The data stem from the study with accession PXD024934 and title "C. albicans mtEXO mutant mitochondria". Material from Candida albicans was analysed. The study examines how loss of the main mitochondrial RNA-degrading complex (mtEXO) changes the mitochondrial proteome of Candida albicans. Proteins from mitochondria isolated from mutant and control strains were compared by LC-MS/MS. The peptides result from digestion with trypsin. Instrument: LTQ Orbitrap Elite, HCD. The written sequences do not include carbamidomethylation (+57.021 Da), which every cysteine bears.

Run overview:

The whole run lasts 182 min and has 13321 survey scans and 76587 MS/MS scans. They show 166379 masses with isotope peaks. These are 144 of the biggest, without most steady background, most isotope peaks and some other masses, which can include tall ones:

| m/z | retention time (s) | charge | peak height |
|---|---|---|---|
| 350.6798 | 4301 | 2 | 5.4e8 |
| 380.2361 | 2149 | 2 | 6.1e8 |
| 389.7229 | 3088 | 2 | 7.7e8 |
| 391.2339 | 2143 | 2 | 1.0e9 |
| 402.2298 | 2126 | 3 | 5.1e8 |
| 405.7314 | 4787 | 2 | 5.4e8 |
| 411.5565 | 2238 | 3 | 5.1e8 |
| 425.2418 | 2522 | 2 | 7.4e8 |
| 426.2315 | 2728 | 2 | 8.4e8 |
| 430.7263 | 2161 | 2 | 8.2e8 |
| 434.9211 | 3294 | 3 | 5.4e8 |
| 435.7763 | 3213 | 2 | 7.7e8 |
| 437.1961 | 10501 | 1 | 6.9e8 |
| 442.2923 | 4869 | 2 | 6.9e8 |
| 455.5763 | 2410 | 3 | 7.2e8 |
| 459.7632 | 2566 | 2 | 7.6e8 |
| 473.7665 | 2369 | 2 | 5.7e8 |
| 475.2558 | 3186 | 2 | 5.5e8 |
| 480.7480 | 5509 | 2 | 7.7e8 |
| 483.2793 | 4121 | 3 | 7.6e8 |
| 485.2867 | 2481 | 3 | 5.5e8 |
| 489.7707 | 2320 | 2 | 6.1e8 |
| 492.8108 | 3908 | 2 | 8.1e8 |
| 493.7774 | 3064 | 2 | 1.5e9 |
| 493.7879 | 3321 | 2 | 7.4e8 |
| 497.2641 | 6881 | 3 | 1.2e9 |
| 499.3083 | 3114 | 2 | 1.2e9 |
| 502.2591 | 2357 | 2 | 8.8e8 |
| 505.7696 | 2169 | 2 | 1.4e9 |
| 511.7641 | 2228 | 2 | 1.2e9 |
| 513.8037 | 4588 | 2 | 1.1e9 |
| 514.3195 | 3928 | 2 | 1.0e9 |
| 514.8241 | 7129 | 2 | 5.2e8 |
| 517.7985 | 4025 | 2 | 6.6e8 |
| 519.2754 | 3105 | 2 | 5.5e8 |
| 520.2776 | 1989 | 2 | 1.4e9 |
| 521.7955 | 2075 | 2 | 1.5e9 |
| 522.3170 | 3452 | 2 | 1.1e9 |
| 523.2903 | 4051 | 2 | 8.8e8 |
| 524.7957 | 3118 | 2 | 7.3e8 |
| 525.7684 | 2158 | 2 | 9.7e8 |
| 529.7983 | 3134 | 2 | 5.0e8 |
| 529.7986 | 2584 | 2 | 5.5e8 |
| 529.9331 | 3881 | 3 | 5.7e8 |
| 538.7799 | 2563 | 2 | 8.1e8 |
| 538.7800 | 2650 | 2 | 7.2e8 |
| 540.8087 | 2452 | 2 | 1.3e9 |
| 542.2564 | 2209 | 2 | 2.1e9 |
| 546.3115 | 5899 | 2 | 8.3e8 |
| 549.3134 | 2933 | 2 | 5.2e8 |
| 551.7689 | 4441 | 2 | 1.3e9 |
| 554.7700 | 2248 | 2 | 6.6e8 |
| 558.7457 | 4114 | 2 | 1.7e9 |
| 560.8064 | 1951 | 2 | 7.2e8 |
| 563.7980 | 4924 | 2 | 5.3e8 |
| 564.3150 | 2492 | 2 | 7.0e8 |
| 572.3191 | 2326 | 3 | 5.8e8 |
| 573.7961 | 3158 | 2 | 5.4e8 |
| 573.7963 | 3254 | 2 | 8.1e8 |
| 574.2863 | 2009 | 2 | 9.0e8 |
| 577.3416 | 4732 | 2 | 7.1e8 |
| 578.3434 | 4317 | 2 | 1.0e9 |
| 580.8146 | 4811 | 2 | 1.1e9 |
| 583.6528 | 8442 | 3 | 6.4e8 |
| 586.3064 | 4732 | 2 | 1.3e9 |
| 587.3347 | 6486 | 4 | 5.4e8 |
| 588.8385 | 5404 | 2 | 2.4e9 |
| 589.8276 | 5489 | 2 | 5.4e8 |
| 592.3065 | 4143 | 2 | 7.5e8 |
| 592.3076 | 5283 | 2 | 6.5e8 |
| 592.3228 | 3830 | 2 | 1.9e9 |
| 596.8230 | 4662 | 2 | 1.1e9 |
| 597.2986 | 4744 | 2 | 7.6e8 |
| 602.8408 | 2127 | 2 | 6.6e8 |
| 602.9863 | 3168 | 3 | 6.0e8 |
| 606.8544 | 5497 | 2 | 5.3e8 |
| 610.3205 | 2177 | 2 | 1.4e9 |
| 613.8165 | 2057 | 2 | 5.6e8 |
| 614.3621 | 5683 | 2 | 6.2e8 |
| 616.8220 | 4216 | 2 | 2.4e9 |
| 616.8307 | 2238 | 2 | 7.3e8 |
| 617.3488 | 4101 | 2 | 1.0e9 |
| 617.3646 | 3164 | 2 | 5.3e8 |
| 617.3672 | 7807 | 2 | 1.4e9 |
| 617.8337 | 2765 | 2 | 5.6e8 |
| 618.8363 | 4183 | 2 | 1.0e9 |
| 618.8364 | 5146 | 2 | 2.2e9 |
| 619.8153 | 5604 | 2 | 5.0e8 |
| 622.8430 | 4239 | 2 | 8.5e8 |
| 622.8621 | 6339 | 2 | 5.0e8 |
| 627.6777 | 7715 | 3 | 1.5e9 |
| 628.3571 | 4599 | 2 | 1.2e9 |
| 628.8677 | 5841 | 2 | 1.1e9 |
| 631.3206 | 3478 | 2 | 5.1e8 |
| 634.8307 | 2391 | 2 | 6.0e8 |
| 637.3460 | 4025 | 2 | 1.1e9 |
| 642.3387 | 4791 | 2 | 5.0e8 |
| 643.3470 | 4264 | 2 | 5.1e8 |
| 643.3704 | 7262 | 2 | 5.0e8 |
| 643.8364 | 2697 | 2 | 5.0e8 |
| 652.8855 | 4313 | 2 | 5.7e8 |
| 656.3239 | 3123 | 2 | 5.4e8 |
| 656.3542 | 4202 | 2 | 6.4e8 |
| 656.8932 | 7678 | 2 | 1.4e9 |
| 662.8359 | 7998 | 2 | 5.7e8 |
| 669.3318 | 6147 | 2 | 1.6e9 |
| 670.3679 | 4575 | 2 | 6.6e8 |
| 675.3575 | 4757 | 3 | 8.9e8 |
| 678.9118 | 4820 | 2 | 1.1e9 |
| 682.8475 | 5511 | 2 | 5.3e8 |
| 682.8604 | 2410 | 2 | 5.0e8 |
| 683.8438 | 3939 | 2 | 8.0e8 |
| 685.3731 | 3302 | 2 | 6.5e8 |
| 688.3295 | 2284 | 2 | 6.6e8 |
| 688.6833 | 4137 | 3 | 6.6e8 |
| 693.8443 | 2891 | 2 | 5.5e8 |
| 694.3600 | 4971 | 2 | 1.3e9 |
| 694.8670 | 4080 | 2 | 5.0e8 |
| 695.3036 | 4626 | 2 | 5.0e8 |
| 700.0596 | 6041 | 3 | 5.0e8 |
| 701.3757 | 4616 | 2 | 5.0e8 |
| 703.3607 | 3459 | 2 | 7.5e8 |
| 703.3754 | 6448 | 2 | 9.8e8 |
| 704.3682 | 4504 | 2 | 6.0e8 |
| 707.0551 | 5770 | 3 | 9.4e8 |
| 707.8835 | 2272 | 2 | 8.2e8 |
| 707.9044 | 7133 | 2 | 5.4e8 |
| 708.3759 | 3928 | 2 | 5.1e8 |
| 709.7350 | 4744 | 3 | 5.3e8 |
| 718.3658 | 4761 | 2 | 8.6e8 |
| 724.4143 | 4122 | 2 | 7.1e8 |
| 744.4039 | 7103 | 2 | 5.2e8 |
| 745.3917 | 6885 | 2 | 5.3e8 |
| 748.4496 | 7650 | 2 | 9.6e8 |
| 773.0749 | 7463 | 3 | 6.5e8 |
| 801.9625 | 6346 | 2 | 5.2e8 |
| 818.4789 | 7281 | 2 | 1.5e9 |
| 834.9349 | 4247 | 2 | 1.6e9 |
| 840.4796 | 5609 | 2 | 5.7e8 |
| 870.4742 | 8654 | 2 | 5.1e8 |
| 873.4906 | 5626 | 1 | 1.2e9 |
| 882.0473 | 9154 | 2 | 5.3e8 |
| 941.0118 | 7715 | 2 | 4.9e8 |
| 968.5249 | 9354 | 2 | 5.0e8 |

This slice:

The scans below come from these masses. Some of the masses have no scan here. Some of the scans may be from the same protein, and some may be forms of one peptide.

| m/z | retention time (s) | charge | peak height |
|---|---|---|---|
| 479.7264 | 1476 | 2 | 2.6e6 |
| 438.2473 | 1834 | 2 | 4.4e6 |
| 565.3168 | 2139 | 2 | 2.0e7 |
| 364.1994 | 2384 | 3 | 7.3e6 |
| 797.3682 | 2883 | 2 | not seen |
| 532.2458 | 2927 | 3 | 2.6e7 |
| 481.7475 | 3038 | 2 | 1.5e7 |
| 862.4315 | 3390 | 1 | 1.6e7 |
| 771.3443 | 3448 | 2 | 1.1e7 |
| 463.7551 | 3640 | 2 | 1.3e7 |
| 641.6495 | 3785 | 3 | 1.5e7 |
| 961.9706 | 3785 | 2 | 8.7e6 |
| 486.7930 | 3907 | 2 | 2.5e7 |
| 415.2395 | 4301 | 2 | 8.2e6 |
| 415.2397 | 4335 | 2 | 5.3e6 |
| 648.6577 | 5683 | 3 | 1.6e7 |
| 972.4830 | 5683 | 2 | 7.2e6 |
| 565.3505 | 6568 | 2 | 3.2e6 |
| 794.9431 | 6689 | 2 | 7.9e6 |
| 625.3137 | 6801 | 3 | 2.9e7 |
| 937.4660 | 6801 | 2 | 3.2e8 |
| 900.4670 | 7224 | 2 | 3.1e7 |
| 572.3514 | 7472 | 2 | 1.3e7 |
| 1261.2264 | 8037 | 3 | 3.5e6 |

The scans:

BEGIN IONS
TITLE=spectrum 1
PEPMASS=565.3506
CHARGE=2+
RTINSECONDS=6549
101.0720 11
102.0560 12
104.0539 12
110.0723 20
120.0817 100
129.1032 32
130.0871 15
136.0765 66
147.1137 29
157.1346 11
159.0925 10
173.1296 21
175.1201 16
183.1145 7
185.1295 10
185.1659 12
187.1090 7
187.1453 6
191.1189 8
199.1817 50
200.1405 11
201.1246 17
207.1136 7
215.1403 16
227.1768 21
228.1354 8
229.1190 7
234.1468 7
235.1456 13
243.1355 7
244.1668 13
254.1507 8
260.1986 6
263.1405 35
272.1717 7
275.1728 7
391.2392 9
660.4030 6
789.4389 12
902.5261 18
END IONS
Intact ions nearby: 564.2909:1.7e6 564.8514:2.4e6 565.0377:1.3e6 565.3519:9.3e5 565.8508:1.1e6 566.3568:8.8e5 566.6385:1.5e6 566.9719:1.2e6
Best candidate: LLLEDTLAIK selected as M+1
Match confidence: 0.99
Other contenders: none close
Assignments:
* 147.11 = y(1) +K
* 260.20 = y(2) +I
* 660.40 = y(6)
* 789.44 = y(7) +E
* 902.53 = y(8) +L
* 227.18 = b(2) +LL
* 129.10 = y(1)-H2O
* 130.09 = y(1)-NH3
* 199.18 = a(2)
* 102.06 = imm. E

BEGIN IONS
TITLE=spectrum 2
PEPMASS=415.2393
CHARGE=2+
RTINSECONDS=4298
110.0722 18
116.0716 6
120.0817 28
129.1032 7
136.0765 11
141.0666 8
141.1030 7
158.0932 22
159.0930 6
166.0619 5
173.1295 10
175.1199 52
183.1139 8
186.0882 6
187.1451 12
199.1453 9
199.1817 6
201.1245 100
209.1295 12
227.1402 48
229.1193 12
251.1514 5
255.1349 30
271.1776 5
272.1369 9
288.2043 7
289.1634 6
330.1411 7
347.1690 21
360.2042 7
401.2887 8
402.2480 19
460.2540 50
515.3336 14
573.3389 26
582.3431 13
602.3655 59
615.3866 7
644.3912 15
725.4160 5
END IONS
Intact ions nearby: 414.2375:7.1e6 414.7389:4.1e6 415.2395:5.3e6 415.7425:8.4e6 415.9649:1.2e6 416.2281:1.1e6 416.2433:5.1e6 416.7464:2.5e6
Best candidate: NAGWLLR
Match confidence: 0.80
Other contenders: NAGWLIR, probability 0.15
Assignments under the best match:
* 175.12 = y(1) +R
* 288.20 = y(2) +L
* 401.29 = y(3) +L
* 644.39 = y(5) +GW
* 186.09 = b(2) +NA
* 271.18 = y(2)-NH3
* 158.09 = a(2)
* 159.09 = imm. W

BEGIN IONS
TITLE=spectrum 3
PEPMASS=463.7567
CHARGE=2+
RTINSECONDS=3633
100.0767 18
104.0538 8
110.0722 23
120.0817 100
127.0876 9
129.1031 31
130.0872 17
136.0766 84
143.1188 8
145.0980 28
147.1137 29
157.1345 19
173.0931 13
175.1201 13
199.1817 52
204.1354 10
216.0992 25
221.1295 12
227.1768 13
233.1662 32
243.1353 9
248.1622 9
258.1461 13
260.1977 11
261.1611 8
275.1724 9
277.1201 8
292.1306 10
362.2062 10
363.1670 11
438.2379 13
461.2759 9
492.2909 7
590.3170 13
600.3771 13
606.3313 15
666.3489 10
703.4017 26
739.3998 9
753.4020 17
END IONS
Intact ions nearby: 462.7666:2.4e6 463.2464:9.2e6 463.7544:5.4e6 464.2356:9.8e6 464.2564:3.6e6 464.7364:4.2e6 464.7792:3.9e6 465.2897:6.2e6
Best candidate: LFEVYQK
Match confidence: 0.95
Other contenders: none close
Assignments:
* 147.11 = y(1) +K
* 275.17 = y(2) +Q
* 438.24 = y(3) +Y
* 666.35 = y(5) +EV
* 261.16 = b(2) +LF
* 129.10 = y(1)-H2O
* 130.09 = y(1)-NH3
* 258.15 = y(2)-NH3
* 233.17 = a(2)
* 362.21 = a(3)
* 277.12 = internal FE
* 292.13 = internal YQ
* 120.08 = imm. F
* 136.08 = imm. Y

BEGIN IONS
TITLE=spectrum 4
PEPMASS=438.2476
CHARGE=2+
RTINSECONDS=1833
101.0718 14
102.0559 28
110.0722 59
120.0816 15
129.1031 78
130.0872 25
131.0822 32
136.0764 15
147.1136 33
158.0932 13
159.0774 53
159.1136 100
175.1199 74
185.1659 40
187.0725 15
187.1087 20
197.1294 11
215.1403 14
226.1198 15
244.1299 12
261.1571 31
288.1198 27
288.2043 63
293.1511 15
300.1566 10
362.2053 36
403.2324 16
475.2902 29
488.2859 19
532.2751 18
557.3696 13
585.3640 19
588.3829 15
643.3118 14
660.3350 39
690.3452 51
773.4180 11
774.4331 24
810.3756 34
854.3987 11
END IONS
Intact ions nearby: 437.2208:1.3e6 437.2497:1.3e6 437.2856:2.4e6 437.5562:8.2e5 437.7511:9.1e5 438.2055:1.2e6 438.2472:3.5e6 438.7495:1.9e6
Best candidate: TGEILTNK
Match confidence: 0.99
Other contenders: none close
Assignments:
* 147.11 = y(1) +K
* 261.16 = y(2) +N
* 362.21 = y(3) +T
* 475.29 = y(4) +L
* 774.43 = y(7) +GEI
* 159.08 = b(2) +TG
* 288.12 = b(3) +E
* 129.10 = y(1)-H2O
* 130.09 = y(1)-NH3
* 244.13 = y(2)-NH3
* 131.08 = a(2)
* 300.16 = internal GEI
* 102.06 = imm. E

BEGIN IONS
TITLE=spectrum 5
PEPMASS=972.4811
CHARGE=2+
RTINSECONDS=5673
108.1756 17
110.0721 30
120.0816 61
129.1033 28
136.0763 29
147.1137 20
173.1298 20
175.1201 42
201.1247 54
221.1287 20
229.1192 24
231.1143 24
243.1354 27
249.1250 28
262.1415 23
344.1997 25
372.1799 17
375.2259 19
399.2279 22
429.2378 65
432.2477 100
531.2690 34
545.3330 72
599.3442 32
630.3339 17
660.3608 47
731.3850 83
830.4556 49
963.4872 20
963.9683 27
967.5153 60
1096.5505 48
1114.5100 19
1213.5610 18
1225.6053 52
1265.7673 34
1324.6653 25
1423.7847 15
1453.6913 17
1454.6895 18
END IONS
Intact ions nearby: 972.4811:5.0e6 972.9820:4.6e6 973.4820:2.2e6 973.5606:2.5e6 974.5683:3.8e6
Best candidate: FTLEEVEEHVTVNQNR
Match confidence: 0.99
Other contenders: none close
Assignments:
* 175.12 = y(1) +R
* 531.27 = y(4) +NQN
* 630.33 = y(5) +V
* 731.39 = y(6) +T
* 830.46 = y(7) +V
* 967.52 = y(8) +H
* 1096.55 = y(9) +E
* 1225.61 = y(10) +E
* 1324.67 = y(11) +V
* 1453.69 = y(12) +E
* 249.13 = b(2) +FT
* 1114.51 = b(9)
* 1213.56 = b(10) +V
* 231.11 = b(2)-H2O
* 344.20 = b(3)-H2O
* 221.13 = a(2)
* 963.49 = precursor-H2O++
* 963.97 = precursor-NH3++
* 173.13 = internal VT-CO
* 201.12 = internal VT
* 229.12 = internal EV
* 243.14 = internal LE
* 372.18 = internal LEE
* 110.07 = imm. H
* 120.08 = imm. F
* 1454.69 = y(12) isotope

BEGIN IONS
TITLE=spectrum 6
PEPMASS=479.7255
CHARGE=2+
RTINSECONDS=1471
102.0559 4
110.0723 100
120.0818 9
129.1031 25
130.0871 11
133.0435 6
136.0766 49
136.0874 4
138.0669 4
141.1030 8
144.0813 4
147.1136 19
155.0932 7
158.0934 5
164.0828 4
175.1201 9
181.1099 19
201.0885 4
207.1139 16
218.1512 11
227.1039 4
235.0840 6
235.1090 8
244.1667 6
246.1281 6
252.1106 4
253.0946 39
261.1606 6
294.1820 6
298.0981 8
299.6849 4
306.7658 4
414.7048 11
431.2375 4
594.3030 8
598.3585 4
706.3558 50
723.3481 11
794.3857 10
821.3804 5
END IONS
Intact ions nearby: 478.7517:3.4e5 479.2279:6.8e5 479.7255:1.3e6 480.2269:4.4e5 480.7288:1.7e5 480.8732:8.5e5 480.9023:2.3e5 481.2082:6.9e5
Best candidate: HDPEFTGR
Match confidence: 0.90
Other contenders: none close
Assignments:
* 175.12 = y(1) +R
* 706.36 = y(6)
* 821.38 = y(7) +D
* 253.09 = b(2) +HD
* 158.09 = y(1)-NH3
* 235.08 = b(2)-H2O
* 227.10 = internal PE
* 102.06 = imm. E
* 110.07 = imm. H
* 120.08 = imm. F

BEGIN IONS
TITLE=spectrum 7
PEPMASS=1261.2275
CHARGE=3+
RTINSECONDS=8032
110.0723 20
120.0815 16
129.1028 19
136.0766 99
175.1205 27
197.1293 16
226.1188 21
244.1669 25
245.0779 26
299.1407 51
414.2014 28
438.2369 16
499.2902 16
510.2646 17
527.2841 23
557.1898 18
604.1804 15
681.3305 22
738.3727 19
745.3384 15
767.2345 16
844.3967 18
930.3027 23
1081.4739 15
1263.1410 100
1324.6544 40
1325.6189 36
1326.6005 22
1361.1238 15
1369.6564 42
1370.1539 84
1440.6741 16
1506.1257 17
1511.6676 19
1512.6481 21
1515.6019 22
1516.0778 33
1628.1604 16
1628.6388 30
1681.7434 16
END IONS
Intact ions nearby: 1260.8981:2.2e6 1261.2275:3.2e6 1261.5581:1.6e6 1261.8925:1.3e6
Best candidate: YYDDEDEIPVSTSASDLAQGLADGNFYYHNGEPK selected as M+1
Match confidence: 0.55
Other contenders: none close
Assignments:
* 244.17 = y(2) +PK
* 681.33 = y(6)
* 844.40 = y(7) +Y
* 1511.67 = y(13)
* 1681.74 = y(15) +GL
* 1369.66 = y(26)++
* 557.19 = b(4)
* 930.30 = b(7) +EDE
* 129.10 = y(1)-H2O
* 1361.12 = y(26)-NH3++
* 299.14 = a(2)
* 110.07 = imm. H
* 120.08 = imm. F
* 136.08 = imm. Y
* 1370.15 = y(26)++ isotope

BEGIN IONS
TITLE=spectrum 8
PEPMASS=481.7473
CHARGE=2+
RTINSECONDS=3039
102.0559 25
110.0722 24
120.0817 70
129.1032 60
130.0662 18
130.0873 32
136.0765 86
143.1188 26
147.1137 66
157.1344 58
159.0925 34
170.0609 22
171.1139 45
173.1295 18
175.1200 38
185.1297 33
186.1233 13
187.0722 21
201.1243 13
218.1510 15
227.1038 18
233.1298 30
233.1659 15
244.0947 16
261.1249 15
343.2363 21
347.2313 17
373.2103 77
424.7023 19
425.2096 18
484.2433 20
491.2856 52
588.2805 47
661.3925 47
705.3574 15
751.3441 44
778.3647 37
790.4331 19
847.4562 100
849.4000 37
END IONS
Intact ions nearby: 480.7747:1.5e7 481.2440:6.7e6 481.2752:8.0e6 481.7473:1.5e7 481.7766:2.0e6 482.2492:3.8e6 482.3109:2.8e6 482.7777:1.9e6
Best candidate: LAFEEPEK
Match confidence: 0.99
Other contenders: none close
Assignments:
* 147.11 = y(1) +K
* 373.21 = y(3) +PE
* 778.36 = y(6) +FEE
* 849.40 = y(7) +A
* 425.21 = y(7)++
* 185.13 = b(2) +LA
* 129.10 = y(1)-H2O
* 130.09 = y(1)-NH3
* 484.24 = y(4)-H2O
* 157.13 = a(2)
* 102.06 = imm. E
* 120.08 = imm. F
Probable co-eluting peptide: IGEGIGSSLK/2 at m/z 480.77, with b(2) 171.11, y(3) 347.23, y(5) 491.29, y(7) 661.39, y(8) 790.43, y(9) 847.46

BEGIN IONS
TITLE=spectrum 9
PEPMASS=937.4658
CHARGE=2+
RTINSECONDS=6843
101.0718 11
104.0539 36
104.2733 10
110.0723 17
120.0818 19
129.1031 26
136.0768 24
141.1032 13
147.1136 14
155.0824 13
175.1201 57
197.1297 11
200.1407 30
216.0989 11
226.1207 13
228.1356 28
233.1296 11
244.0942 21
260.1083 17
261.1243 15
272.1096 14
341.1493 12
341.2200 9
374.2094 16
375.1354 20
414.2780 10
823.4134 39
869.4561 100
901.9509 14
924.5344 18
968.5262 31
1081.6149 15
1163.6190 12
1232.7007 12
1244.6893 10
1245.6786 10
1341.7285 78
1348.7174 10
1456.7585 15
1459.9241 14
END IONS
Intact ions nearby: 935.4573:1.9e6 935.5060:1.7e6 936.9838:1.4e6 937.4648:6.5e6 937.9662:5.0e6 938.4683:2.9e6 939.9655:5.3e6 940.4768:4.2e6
Best candidate: GTMQDPYLVPTYIGYR
Match confidence: 0.90
Other contenders: none close
Assignments:
* 175.12 = y(1) +R
* 869.46 = y(7)
* 968.53 = y(8) +V
* 1081.61 = y(9) +L
* 1341.73 = y(11) +PY
* 1456.76 = y(12) +D
* 272.11 = b(3)-H2O
* 197.13 = internal VP
* 216.10 = internal QD-CO
* 233.13 = internal PY-CO
* 244.09 = internal QD
* 260.11 = internal MQ
* 261.12 = internal PY
* 341.15 = internal QDP
* 374.21 = internal PYL
* 375.14 = internal MQD
* 101.07 = imm. Q
* 104.05 = imm. M
* 136.08 = imm. Y

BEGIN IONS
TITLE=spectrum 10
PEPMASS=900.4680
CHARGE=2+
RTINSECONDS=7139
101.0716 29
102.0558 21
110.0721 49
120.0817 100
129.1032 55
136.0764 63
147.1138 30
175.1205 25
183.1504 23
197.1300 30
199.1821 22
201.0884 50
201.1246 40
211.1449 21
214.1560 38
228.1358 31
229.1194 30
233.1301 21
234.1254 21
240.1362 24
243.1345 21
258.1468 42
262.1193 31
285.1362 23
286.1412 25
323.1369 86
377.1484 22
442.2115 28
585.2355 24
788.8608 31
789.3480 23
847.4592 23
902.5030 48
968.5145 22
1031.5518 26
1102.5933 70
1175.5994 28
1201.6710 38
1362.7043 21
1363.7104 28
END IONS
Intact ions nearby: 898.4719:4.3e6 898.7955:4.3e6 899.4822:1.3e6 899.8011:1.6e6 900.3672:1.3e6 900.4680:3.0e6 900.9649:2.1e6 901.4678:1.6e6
Best candidate: QIEFNTVSVSFGGLSSK
Match confidence: 0.40
Other contenders: none close
Assignments:
* 147.11 = y(1) +K
* 968.51 = y(10)
* 129.10 = y(1)-H2O
* 101.07 = a(1)
* 214.16 = a(2)
* 102.06 = imm. E
* 120.08 = imm. F

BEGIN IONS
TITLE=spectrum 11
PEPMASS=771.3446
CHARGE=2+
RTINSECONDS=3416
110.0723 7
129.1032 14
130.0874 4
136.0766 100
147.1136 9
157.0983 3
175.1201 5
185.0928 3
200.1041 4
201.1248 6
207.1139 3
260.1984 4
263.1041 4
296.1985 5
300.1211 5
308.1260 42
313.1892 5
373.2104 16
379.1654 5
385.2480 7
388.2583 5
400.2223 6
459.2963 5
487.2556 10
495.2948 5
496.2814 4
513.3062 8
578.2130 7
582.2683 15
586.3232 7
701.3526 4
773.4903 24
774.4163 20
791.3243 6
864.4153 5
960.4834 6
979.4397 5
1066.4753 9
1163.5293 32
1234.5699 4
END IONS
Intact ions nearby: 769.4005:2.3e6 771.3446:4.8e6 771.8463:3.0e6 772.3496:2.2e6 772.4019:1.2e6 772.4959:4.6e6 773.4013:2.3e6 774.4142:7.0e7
Best candidate: SGYAPSDYDVNPEK
Match confidence: 0.99
Other contenders: none close
Assignments:
* 147.11 = y(1) +K
* 373.21 = y(3) +PE
* 487.26 = y(4) +N
* 586.32 = y(5) +V
* 701.35 = y(6) +D
* 864.42 = y(7) +Y
* 979.44 = y(8) +D
* 1066.48 = y(9) +S
* 1163.53 = y(10) +P
* 582.27 = y(10)++
* 1234.57 = y(11) +A
* 308.13 = b(3) +SGY
* 379.17 = b(4) +A
* 129.10 = y(1)-H2O
* 130.09 = y(1)-NH3
* 157.10 = internal PS-CO
* 185.09 = internal PS
* 300.12 = internal PSD
* 578.21 = internal PSDYD
* 136.08 = imm. Y

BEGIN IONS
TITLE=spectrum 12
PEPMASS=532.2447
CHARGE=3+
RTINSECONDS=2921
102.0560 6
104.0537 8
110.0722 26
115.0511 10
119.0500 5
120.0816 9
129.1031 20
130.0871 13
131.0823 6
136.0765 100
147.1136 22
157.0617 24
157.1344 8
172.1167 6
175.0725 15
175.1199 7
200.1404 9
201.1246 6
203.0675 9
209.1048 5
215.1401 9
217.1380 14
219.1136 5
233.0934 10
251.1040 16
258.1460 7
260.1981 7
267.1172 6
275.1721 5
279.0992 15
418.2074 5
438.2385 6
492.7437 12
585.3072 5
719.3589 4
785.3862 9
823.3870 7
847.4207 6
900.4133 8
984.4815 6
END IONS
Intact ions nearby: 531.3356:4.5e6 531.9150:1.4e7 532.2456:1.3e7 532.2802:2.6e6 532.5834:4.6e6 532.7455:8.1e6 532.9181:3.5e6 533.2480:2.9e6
Best candidate: SDYMIHQDTNEIK selected as M+1
Match confidence: 0.90
Other contenders: none close
Assignments:
* 147.11 = y(1) +K
* 260.20 = y(2) +I
* 719.36 = y(6)
* 847.42 = y(7) +Q
* 984.48 = y(8) +H
* 492.74 = y(8)++
* 203.07 = b(2) +SD
* 129.10 = y(1)-H2O
* 130.09 = y(1)-NH3
* 175.07 = a(2)
* 251.10 = internal DY-CO
* 279.10 = internal DY
* 102.06 = imm. E
* 104.05 = imm. M
* 110.07 = imm. H
* 136.08 = imm. Y

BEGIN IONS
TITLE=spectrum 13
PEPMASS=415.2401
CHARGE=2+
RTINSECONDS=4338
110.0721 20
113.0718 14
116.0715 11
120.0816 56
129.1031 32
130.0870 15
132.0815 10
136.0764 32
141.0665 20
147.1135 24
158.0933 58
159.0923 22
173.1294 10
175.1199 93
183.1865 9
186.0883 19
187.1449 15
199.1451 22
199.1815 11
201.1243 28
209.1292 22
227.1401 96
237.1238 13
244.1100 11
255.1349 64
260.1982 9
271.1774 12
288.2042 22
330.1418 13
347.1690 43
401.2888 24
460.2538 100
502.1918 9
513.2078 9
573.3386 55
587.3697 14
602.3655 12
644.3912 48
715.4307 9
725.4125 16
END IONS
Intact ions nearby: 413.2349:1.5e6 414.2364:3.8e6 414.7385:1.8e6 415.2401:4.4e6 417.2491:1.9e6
Best candidate: NAGWLLR
Match confidence: 0.80
Other contenders: NAGWLIR, probability 0.15
Assignments under the best match:
* 175.12 = y(1) +R
* 288.20 = y(2) +L
* 401.29 = y(3) +L
* 587.37 = y(4) +W
* 644.39 = y(5) +G
* 715.43 = y(6) +A
* 186.09 = b(2) +NA
* 271.18 = y(2)-NH3
* 158.09 = a(2)
* 159.09 = imm. W

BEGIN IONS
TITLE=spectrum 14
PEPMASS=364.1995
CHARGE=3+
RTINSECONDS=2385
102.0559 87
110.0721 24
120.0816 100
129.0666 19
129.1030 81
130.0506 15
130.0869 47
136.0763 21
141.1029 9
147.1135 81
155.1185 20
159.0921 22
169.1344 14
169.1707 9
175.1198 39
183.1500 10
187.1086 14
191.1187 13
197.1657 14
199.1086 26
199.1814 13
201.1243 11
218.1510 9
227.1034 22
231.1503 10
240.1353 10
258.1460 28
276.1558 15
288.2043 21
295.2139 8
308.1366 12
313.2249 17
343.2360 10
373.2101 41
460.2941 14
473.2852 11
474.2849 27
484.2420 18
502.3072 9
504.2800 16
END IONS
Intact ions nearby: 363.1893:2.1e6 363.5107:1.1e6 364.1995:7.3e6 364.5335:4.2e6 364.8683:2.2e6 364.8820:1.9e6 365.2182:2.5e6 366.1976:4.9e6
Compared with scan 8, the neutral mass is about 128.10 Da heavier. The peaks in common include scan 8's y(1) and y(3). Shifted by that mass: that scan's b(2) to 313.22 (b(3) here).
Best candidate: KLAFEEPEK
Match confidence: 0.99
Other contenders: none close
Assignments:
* 147.11 = y(1) +K
* 276.16 = y(2) +E
* 373.21 = y(3) +P
* 187.11 = y(3)++
* 313.22 = b(3) +KLA
* 460.29 = b(4) +F
* 129.10 = y(1)-H2O
* 130.09 = y(1)-NH3
* 258.15 = y(2)-H2O
* 484.24 = y(4)-H2O
* 295.21 = b(3)-H2O
* 102.06 = imm. E
* 120.08 = imm. F

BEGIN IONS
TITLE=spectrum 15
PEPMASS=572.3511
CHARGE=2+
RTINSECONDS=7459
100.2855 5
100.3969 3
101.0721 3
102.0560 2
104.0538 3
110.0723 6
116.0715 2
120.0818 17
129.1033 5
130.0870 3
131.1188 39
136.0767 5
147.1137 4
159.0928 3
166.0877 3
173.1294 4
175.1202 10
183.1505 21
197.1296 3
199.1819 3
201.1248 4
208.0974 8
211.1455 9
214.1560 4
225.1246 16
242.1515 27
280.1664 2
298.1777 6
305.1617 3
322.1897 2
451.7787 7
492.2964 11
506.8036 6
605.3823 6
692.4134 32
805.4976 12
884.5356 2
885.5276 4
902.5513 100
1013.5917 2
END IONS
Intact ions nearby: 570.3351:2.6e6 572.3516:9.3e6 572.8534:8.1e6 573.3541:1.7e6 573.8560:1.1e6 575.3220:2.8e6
Best candidate: IQPLSLGLFR
Match confidence: 0.99
Other contenders: none close
Assignments:
* 175.12 = y(1) +R
* 322.19 = y(2) +F
* 492.30 = y(4) +GL
* 605.38 = y(5) +L
* 692.41 = y(6) +S
* 805.50 = y(7) +L
* 902.55 = y(8) +P
* 451.78 = y(8)++
* 242.15 = b(2) +IQ
* 305.16 = y(2)-NH3
* 884.54 = y(8)-H2O
* 885.53 = y(8)-NH3
* 1013.59 = y(9)-NH3
* 506.80 = y(9)-H2O++
* 225.12 = b(2)-NH3
* 214.16 = a(2)
* 173.13 = internal LS-CO
* 183.15 = internal PL-CO
* 201.12 = internal LS
* 211.15 = internal PL
* 280.17 = internal PLS-H2O
* 298.18 = internal PLS
* 101.07 = imm. Q
* 120.08 = imm. F

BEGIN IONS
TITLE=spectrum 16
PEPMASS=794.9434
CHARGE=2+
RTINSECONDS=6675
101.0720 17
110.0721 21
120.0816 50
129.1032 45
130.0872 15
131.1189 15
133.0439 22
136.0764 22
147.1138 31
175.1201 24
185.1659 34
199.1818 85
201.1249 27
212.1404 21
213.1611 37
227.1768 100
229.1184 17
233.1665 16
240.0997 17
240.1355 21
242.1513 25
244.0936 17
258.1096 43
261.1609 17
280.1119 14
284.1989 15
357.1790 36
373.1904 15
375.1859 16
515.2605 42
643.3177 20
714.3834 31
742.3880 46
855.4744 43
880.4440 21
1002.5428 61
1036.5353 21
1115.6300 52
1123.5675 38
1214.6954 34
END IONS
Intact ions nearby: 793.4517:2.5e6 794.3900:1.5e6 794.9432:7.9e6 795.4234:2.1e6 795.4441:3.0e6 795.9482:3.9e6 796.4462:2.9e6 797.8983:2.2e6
Best candidate: TSSVVLFIVQPNER
Match confidence: 0.99
Other contenders: none close
Assignments:
* 175.12 = y(1) +R
* 515.26 = y(4) +PNE
* 643.32 = y(5) +Q
* 742.39 = y(6) +V
* 855.47 = y(7) +I
* 1002.54 = y(8) +F
* 1115.63 = y(9) +L
* 1214.70 = y(10) +V
* 375.19 = b(4)
* 258.11 = b(3)-H2O
* 357.18 = b(4)-H2O
* 101.07 = imm. Q
* 120.08 = imm. F

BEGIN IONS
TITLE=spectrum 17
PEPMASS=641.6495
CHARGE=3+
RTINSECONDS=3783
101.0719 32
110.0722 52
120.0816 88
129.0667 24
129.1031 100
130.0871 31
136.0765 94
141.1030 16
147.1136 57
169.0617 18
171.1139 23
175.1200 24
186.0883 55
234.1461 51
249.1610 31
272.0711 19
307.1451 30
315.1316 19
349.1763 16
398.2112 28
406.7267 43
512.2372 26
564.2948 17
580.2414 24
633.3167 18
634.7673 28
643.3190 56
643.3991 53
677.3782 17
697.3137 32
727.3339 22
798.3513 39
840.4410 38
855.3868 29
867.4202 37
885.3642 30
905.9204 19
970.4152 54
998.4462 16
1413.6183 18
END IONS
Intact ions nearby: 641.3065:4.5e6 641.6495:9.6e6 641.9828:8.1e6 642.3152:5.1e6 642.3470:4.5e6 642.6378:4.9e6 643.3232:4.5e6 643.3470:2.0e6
Best candidate: IGQLHQYLN[Deamidated]GTGQYDSK
Match confidence: 0.99
Other contenders: none close
Assignments:
* 147.11 = y(1) +K
* 234.15 = y(2) +S
* 349.18 = y(3) +D
* 512.24 = y(4) +Y
* 697.31 = y(6) +GQ
* 855.39 = y(8) +GT
* 970.42 = y(9) +N[Deamidated]
* 171.11 = b(2) +IG
* 677.38 = b(6)
* 840.44 = b(7) +Y
* 129.10 = y(1)-H2O
* 130.09 = y(1)-NH3
* 633.32 = b(12)-H2O++
* 186.09 = internal GQ
* 101.07 = imm. Q
* 110.07 = imm. H
* 136.08 = imm. Y

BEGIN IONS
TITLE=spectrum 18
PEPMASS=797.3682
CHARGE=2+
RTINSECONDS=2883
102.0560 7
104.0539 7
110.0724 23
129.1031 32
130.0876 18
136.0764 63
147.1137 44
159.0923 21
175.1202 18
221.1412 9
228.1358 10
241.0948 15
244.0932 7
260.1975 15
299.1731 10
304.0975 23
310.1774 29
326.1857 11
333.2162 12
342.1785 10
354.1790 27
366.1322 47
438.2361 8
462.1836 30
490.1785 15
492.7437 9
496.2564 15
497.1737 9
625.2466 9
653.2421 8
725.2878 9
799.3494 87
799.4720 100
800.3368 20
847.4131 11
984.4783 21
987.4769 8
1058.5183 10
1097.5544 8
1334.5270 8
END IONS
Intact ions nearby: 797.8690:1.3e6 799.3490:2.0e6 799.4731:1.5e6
Best candidate: SDYMIHQDTNEIK
Match confidence: 0.99
Other contenders: none close
Assignments:
* 147.11 = y(1) +K
* 260.20 = y(2) +I
* 847.41 = y(7)
* 984.48 = y(8) +H
* 492.74 = y(8)++
* 1097.55 = y(9) +I
* 366.13 = b(3) +SDY
* 497.17 = b(4) +M
* 1334.53 = b(11)
* 129.10 = y(1)-H2O
* 130.09 = y(1)-NH3
* 102.06 = imm. E
* 104.05 = imm. M
* 110.07 = imm. H
* 136.08 = imm. Y

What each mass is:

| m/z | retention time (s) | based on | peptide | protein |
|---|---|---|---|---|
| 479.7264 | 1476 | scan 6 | HDPEFTGR | a variant or close relative of GSH2 |
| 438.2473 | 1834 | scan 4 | TGEILTNK | GSH2 |
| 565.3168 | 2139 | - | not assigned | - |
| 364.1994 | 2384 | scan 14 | KLAFEEPEK | GSH2 |
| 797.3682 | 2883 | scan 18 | SDYMIHQDTNEIK | GSH2 |
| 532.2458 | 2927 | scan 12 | SDYMIHQDTNEIK selected as M+1 | GSH2 |
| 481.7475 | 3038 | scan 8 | LAFEEPEK | GSH2 |
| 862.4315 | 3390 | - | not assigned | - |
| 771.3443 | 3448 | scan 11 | SGYAPSDYDVNPEK | GSH2 |
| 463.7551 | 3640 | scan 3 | LFEVYQK | GSH2 |
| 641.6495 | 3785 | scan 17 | IGQLHQYLN[Deamidated]GTGQYDSK | GSH2 |
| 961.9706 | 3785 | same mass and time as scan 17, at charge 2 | IGQLHQYLN[Deamidated]GTGQYDSK | GSH2 |
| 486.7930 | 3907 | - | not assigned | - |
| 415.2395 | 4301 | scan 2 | NAGWLLR (I or L uncertain) | GSH2 |
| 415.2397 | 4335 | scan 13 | NAGWLLR (I or L uncertain) | GSH2 |
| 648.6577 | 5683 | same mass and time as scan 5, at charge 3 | FTLEEVEEHVTVNQNR | GSH2 |
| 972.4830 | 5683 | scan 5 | FTLEEVEEHVTVNQNR | GSH2 |
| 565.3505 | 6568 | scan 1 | LLLEDTLAIK selected as M+1 | GSH2 |
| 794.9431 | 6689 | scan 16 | TSSVVLFIVQPNER | GSH2 |
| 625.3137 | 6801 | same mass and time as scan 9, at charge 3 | GTMQDPYLVPTYIGYR | COX4 |
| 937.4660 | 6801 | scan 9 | GTMQDPYLVPTYIGYR | COX4 |
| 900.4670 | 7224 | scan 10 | QIEFNTVSVSFGGLSSK (only a guess) | GSH2, if the peptide is right |
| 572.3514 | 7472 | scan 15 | IQPLSLGLFR | GSH2 |
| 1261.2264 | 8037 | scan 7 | YYDDEDEIPVSTSASDLAQGLADGNFYYHNGEPK selected as M+1 (uncertain) | GSH2, if the peptide is right |

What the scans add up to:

- Scans 1, 2, 3, 4, 5, 6, 8, 11, 12, 13, 14, 15, 16, 17 and 18: 13 peptides of Glutathione synthetase (GSH2, Q5A359) or of its close relatives. Scans 7 and 10 may belong here too.